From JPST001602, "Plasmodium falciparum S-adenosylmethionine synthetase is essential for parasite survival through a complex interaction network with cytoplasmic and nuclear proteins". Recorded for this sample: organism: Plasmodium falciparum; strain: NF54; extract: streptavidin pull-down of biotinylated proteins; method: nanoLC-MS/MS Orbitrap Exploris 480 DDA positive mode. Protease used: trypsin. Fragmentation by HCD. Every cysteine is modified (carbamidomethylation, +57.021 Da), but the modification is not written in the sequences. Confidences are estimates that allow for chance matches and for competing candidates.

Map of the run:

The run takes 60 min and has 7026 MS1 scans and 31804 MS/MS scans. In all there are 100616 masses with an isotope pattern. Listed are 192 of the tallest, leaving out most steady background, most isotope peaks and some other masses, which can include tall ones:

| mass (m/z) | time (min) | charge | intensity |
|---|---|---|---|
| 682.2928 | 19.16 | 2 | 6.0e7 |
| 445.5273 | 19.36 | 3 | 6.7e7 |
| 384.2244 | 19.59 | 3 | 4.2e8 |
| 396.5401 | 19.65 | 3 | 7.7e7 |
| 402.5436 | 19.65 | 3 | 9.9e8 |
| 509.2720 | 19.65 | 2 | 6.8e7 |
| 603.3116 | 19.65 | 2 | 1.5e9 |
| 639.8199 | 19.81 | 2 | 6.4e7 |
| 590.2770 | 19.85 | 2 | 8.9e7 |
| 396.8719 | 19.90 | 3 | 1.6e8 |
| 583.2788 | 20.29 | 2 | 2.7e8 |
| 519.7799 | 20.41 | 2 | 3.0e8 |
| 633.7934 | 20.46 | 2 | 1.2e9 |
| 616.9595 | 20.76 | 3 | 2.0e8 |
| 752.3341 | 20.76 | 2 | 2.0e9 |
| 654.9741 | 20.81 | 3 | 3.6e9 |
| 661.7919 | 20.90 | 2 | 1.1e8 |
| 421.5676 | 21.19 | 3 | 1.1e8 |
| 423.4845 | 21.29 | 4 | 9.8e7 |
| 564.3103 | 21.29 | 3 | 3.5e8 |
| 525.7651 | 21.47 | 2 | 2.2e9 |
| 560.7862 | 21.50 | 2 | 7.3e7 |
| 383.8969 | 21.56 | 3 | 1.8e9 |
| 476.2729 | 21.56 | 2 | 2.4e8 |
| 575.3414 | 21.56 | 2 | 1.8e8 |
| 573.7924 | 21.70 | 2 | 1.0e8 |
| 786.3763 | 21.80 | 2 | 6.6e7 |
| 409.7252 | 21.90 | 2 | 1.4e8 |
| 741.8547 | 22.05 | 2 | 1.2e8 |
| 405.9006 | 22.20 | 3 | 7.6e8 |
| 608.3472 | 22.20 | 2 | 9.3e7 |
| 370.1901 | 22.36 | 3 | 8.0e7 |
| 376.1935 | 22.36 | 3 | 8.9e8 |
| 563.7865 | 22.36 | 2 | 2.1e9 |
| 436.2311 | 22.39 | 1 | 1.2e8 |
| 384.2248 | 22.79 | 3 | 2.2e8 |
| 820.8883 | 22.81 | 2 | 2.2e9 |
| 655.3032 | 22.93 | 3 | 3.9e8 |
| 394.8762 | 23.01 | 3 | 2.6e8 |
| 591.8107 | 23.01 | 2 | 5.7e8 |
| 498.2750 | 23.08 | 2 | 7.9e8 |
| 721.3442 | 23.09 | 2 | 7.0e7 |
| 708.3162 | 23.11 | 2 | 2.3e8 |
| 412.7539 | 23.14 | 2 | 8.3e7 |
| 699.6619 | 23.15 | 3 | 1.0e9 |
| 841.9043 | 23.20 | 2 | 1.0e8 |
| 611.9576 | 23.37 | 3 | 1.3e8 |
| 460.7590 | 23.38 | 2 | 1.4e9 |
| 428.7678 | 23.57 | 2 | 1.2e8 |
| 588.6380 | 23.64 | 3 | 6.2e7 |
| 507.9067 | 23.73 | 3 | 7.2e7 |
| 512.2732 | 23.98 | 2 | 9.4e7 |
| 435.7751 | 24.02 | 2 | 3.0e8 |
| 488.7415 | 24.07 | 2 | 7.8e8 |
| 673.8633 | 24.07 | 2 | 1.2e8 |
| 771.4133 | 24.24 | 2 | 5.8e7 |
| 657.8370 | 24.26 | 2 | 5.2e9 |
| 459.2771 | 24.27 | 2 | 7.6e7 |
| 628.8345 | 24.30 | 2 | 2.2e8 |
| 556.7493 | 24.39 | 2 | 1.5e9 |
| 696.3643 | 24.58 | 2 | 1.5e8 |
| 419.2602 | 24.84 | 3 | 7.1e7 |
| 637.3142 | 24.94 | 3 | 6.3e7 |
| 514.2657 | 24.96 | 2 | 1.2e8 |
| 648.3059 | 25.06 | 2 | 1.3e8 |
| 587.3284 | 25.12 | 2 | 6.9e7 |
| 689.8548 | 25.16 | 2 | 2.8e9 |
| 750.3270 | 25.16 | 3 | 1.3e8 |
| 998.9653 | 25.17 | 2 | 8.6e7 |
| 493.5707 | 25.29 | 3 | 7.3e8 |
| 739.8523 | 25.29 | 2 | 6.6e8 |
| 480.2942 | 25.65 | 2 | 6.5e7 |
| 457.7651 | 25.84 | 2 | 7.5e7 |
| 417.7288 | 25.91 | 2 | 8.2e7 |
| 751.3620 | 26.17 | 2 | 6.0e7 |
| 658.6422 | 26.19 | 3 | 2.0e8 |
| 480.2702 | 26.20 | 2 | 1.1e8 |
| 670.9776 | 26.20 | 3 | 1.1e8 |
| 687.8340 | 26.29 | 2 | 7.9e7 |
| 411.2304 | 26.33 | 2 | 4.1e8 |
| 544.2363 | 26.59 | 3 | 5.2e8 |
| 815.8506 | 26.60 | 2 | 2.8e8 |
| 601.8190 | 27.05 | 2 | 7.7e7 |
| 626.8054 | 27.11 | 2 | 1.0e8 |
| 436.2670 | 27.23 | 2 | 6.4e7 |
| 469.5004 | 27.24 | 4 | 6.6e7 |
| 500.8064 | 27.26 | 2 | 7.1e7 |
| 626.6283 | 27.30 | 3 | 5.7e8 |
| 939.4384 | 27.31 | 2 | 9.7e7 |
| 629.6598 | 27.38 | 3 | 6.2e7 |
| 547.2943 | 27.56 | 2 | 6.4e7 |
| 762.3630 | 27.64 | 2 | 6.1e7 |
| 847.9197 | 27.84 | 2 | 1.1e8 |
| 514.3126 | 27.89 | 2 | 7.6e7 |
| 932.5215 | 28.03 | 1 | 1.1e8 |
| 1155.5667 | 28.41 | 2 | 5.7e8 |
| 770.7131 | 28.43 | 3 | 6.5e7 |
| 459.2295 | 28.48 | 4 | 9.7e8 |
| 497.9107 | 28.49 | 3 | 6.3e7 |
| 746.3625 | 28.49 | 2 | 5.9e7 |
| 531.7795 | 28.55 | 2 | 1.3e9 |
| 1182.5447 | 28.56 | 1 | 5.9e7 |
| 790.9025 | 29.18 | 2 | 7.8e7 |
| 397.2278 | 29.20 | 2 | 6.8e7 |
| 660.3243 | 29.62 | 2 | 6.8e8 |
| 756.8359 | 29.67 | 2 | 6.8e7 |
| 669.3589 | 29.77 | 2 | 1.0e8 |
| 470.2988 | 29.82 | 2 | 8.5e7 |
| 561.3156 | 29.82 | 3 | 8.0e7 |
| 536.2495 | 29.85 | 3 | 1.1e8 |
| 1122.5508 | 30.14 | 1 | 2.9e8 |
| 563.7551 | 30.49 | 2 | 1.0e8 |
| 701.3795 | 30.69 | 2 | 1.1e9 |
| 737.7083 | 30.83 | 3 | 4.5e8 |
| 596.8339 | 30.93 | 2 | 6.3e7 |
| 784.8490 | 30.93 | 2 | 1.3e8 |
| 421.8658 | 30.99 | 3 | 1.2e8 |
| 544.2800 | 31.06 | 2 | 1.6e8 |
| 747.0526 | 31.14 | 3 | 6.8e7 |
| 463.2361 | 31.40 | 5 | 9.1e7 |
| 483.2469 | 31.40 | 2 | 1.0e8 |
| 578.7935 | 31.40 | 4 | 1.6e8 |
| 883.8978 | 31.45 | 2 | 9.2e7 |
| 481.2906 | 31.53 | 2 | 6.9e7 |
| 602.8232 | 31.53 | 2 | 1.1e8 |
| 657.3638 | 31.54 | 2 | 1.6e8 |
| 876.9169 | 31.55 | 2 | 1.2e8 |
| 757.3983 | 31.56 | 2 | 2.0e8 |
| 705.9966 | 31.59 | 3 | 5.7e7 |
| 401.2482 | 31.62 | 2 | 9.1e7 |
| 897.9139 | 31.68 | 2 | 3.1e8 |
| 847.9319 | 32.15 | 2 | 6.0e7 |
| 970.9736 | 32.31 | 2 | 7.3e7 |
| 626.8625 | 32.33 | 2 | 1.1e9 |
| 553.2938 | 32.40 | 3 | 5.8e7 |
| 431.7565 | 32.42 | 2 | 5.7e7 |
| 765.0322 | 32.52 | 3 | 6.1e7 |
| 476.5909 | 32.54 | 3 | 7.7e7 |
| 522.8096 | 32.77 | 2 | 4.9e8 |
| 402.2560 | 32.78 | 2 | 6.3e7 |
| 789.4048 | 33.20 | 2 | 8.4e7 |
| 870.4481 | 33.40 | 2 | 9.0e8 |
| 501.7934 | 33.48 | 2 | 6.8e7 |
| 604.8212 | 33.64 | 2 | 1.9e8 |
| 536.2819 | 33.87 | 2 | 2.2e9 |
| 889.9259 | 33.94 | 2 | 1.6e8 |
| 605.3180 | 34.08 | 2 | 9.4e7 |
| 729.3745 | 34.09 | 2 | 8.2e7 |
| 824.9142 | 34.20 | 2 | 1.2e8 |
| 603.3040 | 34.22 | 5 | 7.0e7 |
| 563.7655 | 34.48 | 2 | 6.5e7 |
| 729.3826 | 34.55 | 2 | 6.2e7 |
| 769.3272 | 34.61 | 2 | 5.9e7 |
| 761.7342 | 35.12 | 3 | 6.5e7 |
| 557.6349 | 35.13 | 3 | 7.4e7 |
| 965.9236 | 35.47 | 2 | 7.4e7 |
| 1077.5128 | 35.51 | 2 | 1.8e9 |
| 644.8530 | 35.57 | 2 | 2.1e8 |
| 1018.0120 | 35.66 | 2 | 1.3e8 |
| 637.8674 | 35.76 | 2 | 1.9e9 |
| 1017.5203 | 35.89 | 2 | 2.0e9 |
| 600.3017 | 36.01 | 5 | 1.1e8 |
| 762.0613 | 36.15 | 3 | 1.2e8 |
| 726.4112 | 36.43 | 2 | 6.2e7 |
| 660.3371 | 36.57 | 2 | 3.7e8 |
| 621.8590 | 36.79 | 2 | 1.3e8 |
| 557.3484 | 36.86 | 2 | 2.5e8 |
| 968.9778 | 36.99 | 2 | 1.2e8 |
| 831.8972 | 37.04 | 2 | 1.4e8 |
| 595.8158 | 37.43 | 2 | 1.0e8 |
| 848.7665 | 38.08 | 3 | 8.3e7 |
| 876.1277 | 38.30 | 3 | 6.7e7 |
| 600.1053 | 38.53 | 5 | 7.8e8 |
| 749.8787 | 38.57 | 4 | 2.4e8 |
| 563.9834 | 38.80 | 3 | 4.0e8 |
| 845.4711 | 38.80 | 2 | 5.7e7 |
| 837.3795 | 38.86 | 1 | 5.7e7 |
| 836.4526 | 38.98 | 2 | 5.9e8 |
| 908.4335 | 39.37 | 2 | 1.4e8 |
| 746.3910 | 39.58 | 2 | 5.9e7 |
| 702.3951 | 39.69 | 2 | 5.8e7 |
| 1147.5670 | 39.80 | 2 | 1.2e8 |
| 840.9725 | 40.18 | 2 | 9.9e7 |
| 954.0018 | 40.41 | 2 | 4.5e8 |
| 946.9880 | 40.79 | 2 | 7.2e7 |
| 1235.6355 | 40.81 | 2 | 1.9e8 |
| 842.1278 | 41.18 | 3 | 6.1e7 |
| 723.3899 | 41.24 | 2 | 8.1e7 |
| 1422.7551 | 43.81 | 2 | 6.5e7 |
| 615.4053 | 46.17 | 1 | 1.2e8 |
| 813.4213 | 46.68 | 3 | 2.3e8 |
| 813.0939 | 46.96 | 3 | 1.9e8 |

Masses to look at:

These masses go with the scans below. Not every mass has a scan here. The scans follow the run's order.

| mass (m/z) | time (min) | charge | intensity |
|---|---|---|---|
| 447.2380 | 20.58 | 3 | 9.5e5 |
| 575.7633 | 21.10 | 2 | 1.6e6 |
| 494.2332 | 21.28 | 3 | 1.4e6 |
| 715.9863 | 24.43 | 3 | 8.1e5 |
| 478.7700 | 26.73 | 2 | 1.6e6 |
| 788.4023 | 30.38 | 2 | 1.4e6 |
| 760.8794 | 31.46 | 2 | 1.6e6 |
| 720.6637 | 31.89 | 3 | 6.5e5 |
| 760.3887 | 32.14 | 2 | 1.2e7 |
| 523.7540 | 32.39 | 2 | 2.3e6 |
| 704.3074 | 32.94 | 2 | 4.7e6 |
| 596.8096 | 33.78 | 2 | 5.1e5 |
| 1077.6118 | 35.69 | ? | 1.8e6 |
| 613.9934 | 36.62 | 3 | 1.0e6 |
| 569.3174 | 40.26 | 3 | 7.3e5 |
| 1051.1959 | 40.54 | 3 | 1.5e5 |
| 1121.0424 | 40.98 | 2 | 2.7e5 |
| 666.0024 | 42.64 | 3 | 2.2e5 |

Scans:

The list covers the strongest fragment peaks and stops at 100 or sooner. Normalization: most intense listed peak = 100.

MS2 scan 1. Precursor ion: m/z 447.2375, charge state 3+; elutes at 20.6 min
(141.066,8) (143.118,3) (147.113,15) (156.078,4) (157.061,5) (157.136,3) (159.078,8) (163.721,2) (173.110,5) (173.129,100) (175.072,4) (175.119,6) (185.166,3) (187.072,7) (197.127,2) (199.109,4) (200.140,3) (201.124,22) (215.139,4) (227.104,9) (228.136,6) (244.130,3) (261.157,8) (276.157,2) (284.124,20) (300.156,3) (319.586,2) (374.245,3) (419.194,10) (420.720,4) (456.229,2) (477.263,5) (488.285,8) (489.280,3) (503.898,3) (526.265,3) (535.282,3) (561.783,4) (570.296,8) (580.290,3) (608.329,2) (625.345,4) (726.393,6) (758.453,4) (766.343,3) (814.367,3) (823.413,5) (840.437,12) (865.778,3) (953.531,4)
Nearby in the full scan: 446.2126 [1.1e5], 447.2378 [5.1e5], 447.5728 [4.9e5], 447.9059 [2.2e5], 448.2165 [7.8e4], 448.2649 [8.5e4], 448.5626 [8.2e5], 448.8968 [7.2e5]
Peak annotations: 147.113 y1; 261.157 y2; 374.245 y3; 488.285 y4; 625.345 y5; 726.393 y6; 840.437 y7; 420.720 y7++; 953.531 y8; 477.263 y8++; 570.296 y10++; 201.124 b2; 244.130 y2-NH3; 823.413 y7-NH3; 526.265 y9-NH3++; 561.783 y10-NH3++; 173.129 a2; 159.078 internal-AD-CO; 187.072 internal-AD; 200.140 internal-IN-CO; 228.136 internal-IN; 300.156 internal-IAD
Putative peptide: SIADINTHNLNK 0.99

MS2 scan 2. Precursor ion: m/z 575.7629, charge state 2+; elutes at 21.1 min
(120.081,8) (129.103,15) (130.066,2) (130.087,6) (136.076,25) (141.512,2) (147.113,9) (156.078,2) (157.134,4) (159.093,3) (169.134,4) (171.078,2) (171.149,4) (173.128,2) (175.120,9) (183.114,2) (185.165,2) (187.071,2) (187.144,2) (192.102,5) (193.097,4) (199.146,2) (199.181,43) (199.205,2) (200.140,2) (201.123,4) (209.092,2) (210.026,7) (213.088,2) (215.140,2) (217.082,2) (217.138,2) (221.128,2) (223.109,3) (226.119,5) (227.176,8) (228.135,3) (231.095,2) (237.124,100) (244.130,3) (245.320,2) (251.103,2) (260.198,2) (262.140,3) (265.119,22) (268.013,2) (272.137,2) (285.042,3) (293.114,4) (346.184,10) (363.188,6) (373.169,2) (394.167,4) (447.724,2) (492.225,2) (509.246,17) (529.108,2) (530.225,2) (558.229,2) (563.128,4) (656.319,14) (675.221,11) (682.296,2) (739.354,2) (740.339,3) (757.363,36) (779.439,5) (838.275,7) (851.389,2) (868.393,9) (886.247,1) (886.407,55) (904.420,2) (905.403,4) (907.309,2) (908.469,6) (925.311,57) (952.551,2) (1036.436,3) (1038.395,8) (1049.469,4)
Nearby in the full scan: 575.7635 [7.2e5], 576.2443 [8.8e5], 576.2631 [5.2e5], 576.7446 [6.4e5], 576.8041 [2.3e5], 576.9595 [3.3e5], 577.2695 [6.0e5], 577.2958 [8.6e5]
Peak annotations: 175.120 y1; 346.184 y3; 509.246 y4; 656.319 y5; 757.363 y6; 886.407 y7; 1049.469 y8; 265.119 b2; 394.167 b3; 272.137 y2-NH3; 492.225 y4-NH3; 739.354 y6-H2O; 740.339 y6-NH3; 868.393 y7-H2O; 237.124 a2; 293.114 internal-YE; 120.081 imm(F); 136.076 imm(Y)
Putative peptide: TYETFYGNR 0.99

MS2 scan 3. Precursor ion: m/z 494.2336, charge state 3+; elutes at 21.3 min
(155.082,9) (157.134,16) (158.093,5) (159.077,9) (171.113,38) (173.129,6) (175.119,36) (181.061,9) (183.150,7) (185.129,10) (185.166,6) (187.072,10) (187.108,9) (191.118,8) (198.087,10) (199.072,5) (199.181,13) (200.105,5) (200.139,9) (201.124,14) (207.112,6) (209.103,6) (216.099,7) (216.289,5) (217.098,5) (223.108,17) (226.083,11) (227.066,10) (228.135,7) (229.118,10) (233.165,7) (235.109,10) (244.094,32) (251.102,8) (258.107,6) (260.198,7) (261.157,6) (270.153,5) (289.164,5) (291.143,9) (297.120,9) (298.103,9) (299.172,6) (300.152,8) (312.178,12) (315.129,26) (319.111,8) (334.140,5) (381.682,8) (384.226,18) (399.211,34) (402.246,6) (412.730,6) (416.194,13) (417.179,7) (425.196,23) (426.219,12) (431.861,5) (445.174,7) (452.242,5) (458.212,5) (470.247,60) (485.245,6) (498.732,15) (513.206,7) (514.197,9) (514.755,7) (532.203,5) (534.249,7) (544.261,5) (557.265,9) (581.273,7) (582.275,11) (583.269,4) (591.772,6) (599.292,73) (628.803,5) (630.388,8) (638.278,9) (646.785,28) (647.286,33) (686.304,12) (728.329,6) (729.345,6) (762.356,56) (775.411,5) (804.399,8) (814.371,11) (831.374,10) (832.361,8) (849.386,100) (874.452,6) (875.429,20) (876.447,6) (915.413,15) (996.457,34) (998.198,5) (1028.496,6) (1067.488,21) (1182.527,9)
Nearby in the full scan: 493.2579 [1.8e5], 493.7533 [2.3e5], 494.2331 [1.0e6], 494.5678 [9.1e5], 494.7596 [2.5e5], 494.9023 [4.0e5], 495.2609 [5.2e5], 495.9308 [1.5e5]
Peak annotations: 175.119 y1; 312.178 y2; 399.211 y3; 470.247 y4; 599.292 y5; 300.152 y5++; 762.356 y6; 381.682 y6++; 849.386 y7; 425.196 y7++; 996.457 y8; 498.732 y8++; 1067.488 y9; 534.249 y9++; 1182.527 y10; 171.113 b2; 299.172 b3; 158.093 y1-NH3; 452.242 y4-H2O; 581.273 y5-H2O; 291.143 y5-H2O++; 831.374 y7-H2O; 832.361 y7-NH3; 416.194 y7-H2O++; 646.785 y11-H2O++; 647.286 y11-NH3++; 159.077 internal-AS; 187.072 internal-DA; 200.139 internal-VQ-CO; 207.112 internal-FS-CO; 216.099 internal-QD-CO; 217.098 internal-FS-H2O; 223.108 internal-SY-CO; 228.135 internal-VQ; 235.109 internal-FS; 244.094 internal-QD; 251.102 internal-SY; 315.129 internal-QDA; 334.140 internal-DAF
Putative peptide: AVQDAFSYEASHR 0.99

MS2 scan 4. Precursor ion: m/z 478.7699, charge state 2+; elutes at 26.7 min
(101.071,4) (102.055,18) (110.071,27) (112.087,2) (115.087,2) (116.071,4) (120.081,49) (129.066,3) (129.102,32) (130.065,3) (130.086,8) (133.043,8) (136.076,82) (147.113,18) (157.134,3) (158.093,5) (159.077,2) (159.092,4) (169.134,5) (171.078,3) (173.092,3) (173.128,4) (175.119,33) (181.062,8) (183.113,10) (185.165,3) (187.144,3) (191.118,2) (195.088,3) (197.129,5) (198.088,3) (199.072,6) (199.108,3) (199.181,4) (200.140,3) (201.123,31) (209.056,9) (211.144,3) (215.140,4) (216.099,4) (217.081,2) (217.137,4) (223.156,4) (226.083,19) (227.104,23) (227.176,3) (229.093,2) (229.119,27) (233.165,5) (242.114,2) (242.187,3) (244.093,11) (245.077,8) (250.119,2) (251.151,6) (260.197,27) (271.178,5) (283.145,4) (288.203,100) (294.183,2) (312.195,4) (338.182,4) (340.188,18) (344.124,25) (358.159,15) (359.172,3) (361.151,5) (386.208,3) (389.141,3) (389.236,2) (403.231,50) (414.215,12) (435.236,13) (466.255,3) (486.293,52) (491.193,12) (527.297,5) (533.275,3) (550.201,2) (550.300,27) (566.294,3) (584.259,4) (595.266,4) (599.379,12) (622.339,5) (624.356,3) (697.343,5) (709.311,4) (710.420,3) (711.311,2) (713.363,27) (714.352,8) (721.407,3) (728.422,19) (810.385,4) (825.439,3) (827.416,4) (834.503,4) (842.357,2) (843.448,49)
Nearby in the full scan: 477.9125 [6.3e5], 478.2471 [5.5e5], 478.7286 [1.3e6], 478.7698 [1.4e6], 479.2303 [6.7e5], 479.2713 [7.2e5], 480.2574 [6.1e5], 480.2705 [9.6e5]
Peak annotations: 147.113 y1; 260.197 y2; 389.236 y3; 486.293 y4; 599.379 y5; 728.422 y6; 843.448 y7; 229.119 b2; 358.159 b3; 697.343 b6; 129.102 y1-H2O; 130.086 y1-NH3; 242.187 y2-H2O; 825.439 y7-H2O; 201.123 a2; 340.188 internal-ELP; 102.055 imm(E)
Putative peptide: IDELPEIK 0.99

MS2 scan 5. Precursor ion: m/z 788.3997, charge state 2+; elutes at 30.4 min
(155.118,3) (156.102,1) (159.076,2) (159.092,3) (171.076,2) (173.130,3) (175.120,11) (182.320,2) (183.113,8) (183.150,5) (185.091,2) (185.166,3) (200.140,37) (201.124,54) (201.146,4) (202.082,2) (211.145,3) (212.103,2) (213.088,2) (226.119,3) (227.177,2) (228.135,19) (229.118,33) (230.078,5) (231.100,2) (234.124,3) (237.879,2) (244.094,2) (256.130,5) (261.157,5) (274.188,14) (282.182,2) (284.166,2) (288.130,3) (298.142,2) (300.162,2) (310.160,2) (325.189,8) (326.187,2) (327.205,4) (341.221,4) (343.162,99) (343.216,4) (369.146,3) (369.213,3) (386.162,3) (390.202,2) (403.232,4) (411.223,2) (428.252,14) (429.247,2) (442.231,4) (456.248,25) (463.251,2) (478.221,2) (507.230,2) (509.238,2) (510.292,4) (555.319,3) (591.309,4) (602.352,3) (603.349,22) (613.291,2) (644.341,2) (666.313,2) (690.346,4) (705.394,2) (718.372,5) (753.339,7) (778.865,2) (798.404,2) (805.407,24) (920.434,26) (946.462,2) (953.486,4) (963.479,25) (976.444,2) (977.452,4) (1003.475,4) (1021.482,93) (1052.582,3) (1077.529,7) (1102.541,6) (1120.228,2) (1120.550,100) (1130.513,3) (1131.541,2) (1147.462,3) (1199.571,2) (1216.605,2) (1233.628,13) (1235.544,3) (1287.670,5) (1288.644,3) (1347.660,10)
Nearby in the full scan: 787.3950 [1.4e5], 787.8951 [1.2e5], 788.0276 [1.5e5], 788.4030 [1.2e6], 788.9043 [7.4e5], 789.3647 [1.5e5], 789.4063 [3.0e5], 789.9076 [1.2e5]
Peak annotations: 175.120 y1; 274.188 y2; 403.232 y3; 603.349 y5; 718.372 y6; 805.407 y7; 920.434 y8; 1021.482 y9; 1120.550 y10; 1233.628 y11; 1347.660 y12; 229.118 b2; 343.162 b3; 456.248 b4; 555.319 b5; 1003.475 y9-H2O; 1102.541 y10-H2O; 1216.605 y11-NH3; 201.124 a2; 428.252 a4; 200.140 internal-IN-CO; 228.135 internal-IN; 327.205 internal-NIV; 341.221 internal-INI
Putative peptide: DINIVTDSDSIEVR 0.99

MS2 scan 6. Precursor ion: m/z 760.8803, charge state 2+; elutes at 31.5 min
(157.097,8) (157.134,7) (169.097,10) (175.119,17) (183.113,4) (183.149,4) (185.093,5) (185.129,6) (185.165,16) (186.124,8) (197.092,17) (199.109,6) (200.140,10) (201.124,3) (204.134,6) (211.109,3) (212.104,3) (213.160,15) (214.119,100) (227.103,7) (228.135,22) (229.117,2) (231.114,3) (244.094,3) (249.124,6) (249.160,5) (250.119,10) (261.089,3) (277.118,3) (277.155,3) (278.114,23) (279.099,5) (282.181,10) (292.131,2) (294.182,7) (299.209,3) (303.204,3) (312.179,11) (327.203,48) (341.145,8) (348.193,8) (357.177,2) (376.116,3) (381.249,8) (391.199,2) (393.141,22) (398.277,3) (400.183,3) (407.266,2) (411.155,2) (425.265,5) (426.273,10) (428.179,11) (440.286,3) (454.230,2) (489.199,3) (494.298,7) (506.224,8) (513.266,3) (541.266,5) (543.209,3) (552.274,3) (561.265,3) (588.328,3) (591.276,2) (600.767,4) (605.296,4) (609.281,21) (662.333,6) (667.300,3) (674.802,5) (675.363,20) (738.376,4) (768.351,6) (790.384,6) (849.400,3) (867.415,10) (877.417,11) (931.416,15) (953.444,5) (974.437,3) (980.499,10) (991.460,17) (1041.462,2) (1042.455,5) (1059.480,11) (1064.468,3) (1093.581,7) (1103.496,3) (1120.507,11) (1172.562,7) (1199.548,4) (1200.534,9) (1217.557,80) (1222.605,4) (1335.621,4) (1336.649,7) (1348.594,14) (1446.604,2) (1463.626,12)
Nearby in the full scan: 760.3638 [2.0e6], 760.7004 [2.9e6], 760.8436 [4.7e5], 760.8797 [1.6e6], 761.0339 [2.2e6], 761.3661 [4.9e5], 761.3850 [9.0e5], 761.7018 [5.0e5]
Peak annotations: 294.182 y2; 407.266 y3; 494.298 y4; 738.376 y6; 867.415 y7; 980.499 y8; 1093.581 y9; 1336.649 y11; 185.093 b2; 428.179 b4; 541.266 b5; 277.155 y2-NH3; 849.400 y7-H2O; 411.155 b4-NH3; 157.097 a2; 400.183 a4; 513.266 a5
Putative peptide: SPNELIEEN[Deamidated]SIFK 0.90

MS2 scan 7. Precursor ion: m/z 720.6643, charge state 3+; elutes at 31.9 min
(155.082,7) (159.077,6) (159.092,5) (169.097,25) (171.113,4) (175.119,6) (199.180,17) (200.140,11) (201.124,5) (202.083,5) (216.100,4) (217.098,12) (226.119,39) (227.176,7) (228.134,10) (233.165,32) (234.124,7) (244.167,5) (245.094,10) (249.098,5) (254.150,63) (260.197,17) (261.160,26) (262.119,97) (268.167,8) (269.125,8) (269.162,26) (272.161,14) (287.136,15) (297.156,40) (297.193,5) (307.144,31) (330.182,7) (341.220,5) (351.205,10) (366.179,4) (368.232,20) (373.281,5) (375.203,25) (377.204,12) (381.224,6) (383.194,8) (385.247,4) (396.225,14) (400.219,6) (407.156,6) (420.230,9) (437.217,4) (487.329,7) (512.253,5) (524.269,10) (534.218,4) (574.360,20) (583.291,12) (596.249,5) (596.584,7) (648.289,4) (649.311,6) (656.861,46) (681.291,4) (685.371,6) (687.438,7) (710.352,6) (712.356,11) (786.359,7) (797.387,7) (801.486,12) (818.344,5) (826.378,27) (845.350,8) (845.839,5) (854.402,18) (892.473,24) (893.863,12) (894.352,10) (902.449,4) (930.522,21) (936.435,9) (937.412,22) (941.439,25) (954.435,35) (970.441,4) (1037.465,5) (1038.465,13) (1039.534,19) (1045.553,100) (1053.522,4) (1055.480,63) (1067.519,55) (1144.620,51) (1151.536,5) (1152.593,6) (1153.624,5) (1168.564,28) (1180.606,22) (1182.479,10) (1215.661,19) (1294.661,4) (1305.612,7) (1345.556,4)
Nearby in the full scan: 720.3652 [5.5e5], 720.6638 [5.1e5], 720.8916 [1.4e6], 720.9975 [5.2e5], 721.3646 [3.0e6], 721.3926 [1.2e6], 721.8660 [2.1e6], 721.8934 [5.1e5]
Peak annotations: 175.119 y1; 534.218 y4; 681.291 y5; 818.344 y6; 1182.479 y9; 1345.556 y10; 845.350 y13++; 893.863 y14++; 596.249 y14+++; 261.160 b2; 233.165 a2; 596.584 y14+++ M+1
Putative peptide: FLLPTENYSYNHFDEDR 0.90
Further peaks fit a co-eluting peptide: AGPAVDENISNILK [z=2] - 226.119 b3; 260.197 y2; 297.156 b4; 373.281 y3; 396.225 b5; 487.329 y4; 574.360 y5; 687.438 y6; 801.486 y7; 930.522 y8; 1045.553 y9; 1144.620 y10; 1215.661 y11; 1294.661 b13

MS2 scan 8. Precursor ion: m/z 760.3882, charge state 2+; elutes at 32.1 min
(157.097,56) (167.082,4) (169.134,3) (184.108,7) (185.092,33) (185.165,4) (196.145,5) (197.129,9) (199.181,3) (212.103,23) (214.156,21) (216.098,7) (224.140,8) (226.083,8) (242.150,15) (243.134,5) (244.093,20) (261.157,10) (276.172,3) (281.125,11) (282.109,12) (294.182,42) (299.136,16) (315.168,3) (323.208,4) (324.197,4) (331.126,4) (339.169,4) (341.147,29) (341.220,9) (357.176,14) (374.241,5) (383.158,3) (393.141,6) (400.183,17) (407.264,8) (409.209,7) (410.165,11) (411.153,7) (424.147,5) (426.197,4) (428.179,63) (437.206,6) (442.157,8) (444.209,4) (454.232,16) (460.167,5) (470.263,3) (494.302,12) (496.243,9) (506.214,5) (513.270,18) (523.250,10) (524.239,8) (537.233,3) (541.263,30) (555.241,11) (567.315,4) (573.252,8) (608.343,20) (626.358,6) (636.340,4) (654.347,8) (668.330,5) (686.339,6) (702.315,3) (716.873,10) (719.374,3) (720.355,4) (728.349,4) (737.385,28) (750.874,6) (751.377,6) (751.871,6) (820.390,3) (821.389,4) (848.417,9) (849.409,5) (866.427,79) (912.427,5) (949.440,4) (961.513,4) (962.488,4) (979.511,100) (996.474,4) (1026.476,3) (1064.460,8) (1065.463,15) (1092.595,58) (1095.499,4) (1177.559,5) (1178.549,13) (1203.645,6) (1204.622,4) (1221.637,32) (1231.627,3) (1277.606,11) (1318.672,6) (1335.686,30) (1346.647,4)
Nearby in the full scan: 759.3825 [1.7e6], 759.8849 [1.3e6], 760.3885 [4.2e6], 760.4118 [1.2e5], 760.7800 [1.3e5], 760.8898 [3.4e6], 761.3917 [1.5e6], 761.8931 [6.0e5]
Against scan 6, this peptide measures about 0.98 Da lighter. Shared peaks include that scan's b2, b4, b5, y2, y3 and y4. Shifted by that mass: scan 6's y6 to 737.385, y7 to 866.427, y8 to 979.511, y9 to 1092.595, y11 to 1335.686.
Peak annotations: 294.182 y2; 407.264 y3; 494.302 y4; 608.343 y5; 737.385 y6; 866.427 y7; 979.511 y8; 1092.595 y9; 1221.637 y10; 1335.686 y11; 716.873 y12++; 185.092 b2; 299.136 b3; 428.179 b4; 541.263 b5; 654.347 b6; 912.427 b8; 1026.476 b9; 276.172 y2-H2O; 719.374 y6-H2O; 720.355 y6-NH3; 848.417 y7-H2O; 849.409 y7-NH3; 962.488 y8-NH3; 1204.622 y10-NH3; 167.082 b2-H2O; 281.125 b3-H2O; 282.109 b3-NH3; 410.165 b4-H2O; 411.153 b4-NH3; 523.250 b5-H2O; 524.239 b5-NH3; 636.340 b6-H2O; 1095.499 b10-H2O; 157.097 a2; 400.183 a4; 513.270 a5; 751.377 parent-H2O++; 751.871 parent-NH3++; 184.108 internal-PN-CO; 212.103 internal-PN; 216.098 internal-NE-CO; 226.083 internal-NE-H2O; 243.134 internal-EL; 244.093 internal-NE; 315.168 internal-NSI; 331.126 internal-ENS; 339.169 internal-NEL-H2O; 341.147 internal-PNE; 357.176 internal-NEL; 444.209 internal-ENSI; 454.232 internal-PNEL; 460.167 internal-EENS; 470.263 internal-NELI; 567.315 internal-PNELI
Putative peptide: SPNELIEENSIFK 0.99
Further peaks fit a co-eluting peptide: QLVIDEADEMLNK [z=2] - 242.150 b2; 261.157 y2; 341.220 b3; 374.241 y3; 820.390 y7; 1064.460 y9

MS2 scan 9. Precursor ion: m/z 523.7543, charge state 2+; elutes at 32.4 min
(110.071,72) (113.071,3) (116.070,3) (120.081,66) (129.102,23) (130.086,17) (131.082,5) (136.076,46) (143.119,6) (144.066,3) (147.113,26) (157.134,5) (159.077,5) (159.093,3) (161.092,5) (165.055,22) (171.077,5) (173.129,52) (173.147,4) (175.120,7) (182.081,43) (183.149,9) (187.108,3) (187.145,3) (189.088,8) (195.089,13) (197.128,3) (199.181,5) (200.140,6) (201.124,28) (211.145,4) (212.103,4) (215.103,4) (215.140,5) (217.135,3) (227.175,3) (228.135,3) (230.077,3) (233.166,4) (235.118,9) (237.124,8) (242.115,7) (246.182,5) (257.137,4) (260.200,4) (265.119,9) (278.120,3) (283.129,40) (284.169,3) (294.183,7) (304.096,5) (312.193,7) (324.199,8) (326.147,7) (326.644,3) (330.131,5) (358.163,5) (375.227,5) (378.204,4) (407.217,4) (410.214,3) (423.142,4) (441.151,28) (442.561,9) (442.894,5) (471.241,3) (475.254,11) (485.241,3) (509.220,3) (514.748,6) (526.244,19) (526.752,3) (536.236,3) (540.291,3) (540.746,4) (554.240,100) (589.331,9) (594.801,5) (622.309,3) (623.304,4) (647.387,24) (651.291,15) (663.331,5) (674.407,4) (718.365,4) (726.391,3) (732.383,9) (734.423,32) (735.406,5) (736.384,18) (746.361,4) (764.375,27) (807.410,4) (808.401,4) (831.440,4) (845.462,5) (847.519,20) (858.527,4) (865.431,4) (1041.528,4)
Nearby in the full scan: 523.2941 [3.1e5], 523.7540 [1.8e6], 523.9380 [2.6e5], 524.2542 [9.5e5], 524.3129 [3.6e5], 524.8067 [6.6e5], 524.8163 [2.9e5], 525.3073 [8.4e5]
Peak annotations: 182.081 y1; 283.129 y2; 195.089 b2; 441.151 b4; 554.240 b5; 651.291 b6; 326.147 b6++; 764.375 b7; 865.431 b8; 265.119 y2-H2O; 378.204 y3-H2O; 475.254 y4-H2O; 423.142 b4-H2O; 536.236 b5-H2O; 746.361 b7-H2O; 526.244 a5; 736.384 a7; 514.748 parent-H2O++; 294.183 internal-PLT-H2O; 304.096 internal-GMD; 312.193 internal-PLT; 110.071 imm(H); 136.076 imm(Y)
Putative peptide: HGMDLPLTY 0.99

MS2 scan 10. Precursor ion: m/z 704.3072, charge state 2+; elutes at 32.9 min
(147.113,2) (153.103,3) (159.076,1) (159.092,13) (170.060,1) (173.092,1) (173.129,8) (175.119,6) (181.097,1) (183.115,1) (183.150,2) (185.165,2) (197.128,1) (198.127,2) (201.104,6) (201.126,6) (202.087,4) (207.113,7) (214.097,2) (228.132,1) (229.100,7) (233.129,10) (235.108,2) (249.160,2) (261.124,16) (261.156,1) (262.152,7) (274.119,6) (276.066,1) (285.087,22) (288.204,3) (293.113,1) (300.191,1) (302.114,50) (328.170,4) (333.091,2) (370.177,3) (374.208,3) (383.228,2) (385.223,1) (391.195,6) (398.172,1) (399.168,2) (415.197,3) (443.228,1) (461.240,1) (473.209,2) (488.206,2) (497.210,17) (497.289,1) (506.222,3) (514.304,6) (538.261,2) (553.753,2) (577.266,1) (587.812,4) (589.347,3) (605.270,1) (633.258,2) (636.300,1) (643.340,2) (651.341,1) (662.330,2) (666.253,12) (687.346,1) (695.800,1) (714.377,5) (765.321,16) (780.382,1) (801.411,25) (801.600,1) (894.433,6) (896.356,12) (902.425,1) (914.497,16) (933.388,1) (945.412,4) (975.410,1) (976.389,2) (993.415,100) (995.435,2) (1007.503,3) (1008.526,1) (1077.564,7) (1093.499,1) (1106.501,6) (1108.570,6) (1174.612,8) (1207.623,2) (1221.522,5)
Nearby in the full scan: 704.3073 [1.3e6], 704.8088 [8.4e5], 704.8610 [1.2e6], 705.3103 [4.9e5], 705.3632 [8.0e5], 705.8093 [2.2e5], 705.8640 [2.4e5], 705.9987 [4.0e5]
Peak annotations: 175.119 y1; 262.152 y2; 391.195 y3; 506.222 y4; 666.253 y5; 765.321 y6; 896.356 y7; 993.415 y8; 497.210 y8++; 1106.501 y9; 553.753 y9++; 1221.522 y10; 302.114 b2; 415.197 b3; 488.206 y4-H2O; 975.410 y8-H2O; 976.389 y8-NH3; 274.119 a2; 695.800 parent-NH3++; 201.104 internal-PM-CO; 229.100 internal-PM; 276.066 internal-CD; 328.170 internal-PMV; 159.092 imm(W)
Putative peptide: WDIPMVCDESR 0.99
Further peaks fit a co-eluting peptide: SLVTINELYEAR [z=2] - 300.191 b3; 538.261 y4; 894.433 y7; 1108.570 y9

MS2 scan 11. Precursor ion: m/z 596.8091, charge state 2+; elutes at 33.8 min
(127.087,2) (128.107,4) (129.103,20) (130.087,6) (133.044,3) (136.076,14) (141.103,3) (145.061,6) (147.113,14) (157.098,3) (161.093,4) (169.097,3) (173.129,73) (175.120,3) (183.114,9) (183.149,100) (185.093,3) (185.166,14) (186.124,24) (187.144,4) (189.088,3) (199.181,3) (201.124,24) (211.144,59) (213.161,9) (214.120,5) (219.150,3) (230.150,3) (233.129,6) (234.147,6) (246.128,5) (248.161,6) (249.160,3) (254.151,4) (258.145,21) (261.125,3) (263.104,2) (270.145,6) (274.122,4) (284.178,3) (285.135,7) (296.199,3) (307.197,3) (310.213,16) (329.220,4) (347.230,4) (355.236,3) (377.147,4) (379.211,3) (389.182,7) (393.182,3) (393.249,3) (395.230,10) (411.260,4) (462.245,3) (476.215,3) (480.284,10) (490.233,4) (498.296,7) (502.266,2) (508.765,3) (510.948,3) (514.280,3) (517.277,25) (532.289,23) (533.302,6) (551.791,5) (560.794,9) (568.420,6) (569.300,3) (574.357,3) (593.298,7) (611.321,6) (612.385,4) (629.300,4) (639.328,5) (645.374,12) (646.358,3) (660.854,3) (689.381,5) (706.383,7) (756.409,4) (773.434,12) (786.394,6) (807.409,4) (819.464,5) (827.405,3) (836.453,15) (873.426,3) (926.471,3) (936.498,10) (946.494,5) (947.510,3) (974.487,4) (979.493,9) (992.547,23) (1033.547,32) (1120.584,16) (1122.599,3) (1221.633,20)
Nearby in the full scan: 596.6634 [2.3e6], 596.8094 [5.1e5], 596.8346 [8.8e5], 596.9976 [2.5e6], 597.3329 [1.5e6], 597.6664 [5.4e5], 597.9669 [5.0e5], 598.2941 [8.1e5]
Peak annotations: 147.113 y1; 393.182 y3; 593.298 y5; 706.383 y6; 819.464 y7; 979.493 y8; 214.120 b2; 129.103 y1-H2O; 130.087 y1-NH3; 186.124 a2; 133.044 imm(C(cam))
Putative peptide: NVCIISLMDK 0.90
Further peaks fit a co-eluting peptide: SGIPIVTSPYQIHFTK [z=3] - 145.061 b2; 248.161 y2; 258.145 b3; 395.230 y3; 532.289 y4; 645.374 y5; 773.434 y6; 936.498 y7; 1033.547 y8; 1120.584 y9; 1221.633 y10

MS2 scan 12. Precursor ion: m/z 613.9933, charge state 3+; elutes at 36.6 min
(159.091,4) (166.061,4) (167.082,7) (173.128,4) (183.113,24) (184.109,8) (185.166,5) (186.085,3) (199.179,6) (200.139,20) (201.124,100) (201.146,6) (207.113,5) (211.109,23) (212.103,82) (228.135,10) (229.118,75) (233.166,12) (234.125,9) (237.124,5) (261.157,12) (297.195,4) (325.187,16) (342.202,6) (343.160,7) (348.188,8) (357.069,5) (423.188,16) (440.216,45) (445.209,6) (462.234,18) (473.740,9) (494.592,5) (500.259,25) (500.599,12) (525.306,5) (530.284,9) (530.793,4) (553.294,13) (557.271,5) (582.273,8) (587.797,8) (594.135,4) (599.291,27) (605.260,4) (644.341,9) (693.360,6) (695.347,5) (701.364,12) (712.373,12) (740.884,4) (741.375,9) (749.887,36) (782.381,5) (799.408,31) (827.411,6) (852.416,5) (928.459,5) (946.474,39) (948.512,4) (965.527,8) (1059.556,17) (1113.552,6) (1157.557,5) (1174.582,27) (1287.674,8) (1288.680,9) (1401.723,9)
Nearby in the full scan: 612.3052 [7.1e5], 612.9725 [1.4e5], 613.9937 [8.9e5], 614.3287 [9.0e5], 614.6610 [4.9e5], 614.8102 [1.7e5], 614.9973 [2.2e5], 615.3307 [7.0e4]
Peak annotations: 261.157 y2; 348.188 y3; 462.234 y4; 599.291 y5; 712.373 y6; 799.408 y7; 946.474 y8; 473.740 y8++; 1059.556 y9; 530.284 y9++; 1174.582 y10; 587.797 y10++; 1287.674 y11; 644.341 y11++; 1401.723 y12; 701.364 y12++; 749.887 y13++; 500.259 y13+++; 229.118 b2; 342.202 b3; 553.294 b5; 445.209 y4-NH3; 695.347 y6-NH3; 782.381 y7-NH3; 928.459 y8-H2O; 1157.557 y10-NH3; 740.884 y13-H2O++; 741.375 y13-NH3++; 211.109 b2-H2O; 201.124 a2; 525.306 a5; 184.109 internal-PN-CO; 200.139 internal-NI-CO; 212.103 internal-PN; 228.135 internal-NI; 325.187 internal-IPN; 343.160 internal-NID; 440.216 internal-PNID; 1288.680 y11 M+1
Putative peptide: EVIPNIDIFSLHNSNK 0.99

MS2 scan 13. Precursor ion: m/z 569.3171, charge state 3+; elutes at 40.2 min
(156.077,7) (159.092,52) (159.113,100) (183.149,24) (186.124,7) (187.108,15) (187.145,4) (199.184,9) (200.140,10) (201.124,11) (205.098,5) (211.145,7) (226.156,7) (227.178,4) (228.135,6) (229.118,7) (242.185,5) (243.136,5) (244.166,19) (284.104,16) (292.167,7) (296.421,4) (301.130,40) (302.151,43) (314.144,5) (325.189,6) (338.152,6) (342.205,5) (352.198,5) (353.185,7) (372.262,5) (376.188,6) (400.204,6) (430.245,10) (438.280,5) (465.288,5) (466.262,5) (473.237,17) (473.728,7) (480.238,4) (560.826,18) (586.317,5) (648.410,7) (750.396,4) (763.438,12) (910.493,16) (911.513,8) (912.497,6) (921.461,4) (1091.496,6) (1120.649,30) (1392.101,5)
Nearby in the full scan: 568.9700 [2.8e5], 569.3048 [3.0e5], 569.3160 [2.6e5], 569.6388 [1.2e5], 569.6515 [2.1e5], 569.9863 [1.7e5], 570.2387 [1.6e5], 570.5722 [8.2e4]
Peak annotations: 244.166 y2; 372.262 y3; 648.410 y5; 763.438 y6; 1120.649 y9; 560.826 y9++; 187.108 b2; 226.156 y2-H2O; 159.113 a2; 183.149 internal-PI-CO; 201.124 internal-DI-CO; 211.145 internal-PI; 229.118 internal-DI; 292.167 internal-YK; 301.130 internal-WN; 376.188 internal-IFD; 159.092 imm(W)
Putative peptide: SVWNVPIFDIYKPK 0.99

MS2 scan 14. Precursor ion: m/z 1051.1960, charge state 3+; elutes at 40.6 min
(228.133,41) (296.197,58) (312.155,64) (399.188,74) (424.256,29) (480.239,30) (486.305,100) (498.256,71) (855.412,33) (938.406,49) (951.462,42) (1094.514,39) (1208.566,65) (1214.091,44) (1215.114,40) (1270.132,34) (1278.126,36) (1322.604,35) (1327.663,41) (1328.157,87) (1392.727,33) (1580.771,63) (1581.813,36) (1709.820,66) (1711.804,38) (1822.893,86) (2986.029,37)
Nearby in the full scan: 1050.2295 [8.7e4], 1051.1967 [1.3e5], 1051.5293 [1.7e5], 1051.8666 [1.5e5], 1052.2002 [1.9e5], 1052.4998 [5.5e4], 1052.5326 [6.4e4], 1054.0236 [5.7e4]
Peak annotations: 486.305 y4; 1094.514 y9; 1208.566 y10; 1580.771 y14; 1709.820 y15; 855.412 y15++; 1822.893 y16; 1214.091 y21++; 1278.126 y22++; 1327.663 y23++; 399.188 b4; 498.256 b5; 480.239 b5-H2O; 228.133 internal-VQ; 296.197 internal-PVV; 312.155 internal-DPV; 424.256 internal-PVVQ; 1328.157 y23++ M+1
Putative peptide: VSDPVVQFNETIIETSALNCFAETPNKK 0.90

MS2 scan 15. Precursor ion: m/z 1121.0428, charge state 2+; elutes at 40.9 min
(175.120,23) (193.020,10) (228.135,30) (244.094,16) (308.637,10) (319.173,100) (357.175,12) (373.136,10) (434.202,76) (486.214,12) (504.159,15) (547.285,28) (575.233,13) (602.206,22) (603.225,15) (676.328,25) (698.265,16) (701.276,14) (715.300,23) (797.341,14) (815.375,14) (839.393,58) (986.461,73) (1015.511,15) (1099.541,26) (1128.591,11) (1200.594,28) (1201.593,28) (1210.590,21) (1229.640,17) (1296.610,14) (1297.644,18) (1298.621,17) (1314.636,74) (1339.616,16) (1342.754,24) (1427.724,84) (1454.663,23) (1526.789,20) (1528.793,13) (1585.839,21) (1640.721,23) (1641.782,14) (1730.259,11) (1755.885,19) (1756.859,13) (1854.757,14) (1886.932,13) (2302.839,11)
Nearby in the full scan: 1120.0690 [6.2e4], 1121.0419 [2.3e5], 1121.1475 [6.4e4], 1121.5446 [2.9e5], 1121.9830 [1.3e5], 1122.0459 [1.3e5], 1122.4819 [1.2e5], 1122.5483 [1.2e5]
Peak annotations: 175.120 y1; 319.173 y3; 434.202 y4; 547.285 y5; 676.328 y6; 839.393 y7; 986.461 y8; 1099.541 y9; 1200.594 y10; 1314.636 y11; 1427.724 y12; 1526.789 y13; 228.135 b2; 357.175 b3; 698.265 b6-NH3; 797.341 b7-NH3; 244.094 internal-NE; 373.136 internal-NEE; 1201.593 y10 M+1
Putative peptide: INEENDVINTLFYEIN[Deamidated]GSR 0.99

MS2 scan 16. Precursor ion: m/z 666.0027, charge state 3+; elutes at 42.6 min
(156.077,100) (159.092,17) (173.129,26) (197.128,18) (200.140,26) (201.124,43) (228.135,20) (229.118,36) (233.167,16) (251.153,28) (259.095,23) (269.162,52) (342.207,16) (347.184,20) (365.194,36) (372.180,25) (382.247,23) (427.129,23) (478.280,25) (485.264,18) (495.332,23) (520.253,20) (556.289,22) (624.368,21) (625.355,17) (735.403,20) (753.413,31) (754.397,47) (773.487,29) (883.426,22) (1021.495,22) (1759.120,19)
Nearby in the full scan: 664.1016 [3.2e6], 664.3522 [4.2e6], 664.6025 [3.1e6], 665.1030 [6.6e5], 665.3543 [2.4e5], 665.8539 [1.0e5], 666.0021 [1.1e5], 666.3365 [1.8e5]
Peak annotations: 156.077 y1; 269.162 y2; 382.247 y3; 495.332 y4; 624.368 y5; 753.413 y6; 228.135 b2; 365.194 b3; 478.280 b4; 625.355 b5; 754.397 b6; 883.426 b7; 251.153 y2-H2O; 735.403 y6-H2O; 347.184 b3-H2O; 200.140 a2; 173.129 internal-SL-CO; 201.124 internal-SL; 259.095 internal-EE; 372.180 internal-LEE; 485.264 internal-LEEL
Putative peptide: NLHLFEECSLEELILH 0.99

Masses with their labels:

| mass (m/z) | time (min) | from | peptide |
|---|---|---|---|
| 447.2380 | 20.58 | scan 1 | SIADINTHNLNK |
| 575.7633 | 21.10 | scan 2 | TYETFYGNR |
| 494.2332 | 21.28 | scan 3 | AVQDAFSYEASHR |
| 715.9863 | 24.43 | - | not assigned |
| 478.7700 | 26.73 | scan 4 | IDELPEIK |
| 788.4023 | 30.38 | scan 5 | DINIVTDSDSIEVR |
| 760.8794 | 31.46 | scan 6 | SPNELIEEN[Deamidated]SIFK |
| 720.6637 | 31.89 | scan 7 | FLLPTENYSYNHFDEDR |
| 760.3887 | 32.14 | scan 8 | SPNELIEENSIFK |
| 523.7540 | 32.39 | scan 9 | HGMDLPLTY |
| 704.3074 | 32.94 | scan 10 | WDIPMVCDESR |
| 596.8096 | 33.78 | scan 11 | NVCIISLMDK |
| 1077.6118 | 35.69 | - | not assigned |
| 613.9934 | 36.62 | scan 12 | EVIPNIDIFSLHNSNK |
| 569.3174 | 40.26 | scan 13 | SVWNVPIFDIYKPK |
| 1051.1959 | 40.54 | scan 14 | VSDPVVQFNETIIETSALNCFAETPNKK |
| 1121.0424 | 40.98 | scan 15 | INEENDVINTLFYEIN[Deamidated]GSR |
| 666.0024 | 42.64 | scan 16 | NLHLFEECSLEELILH |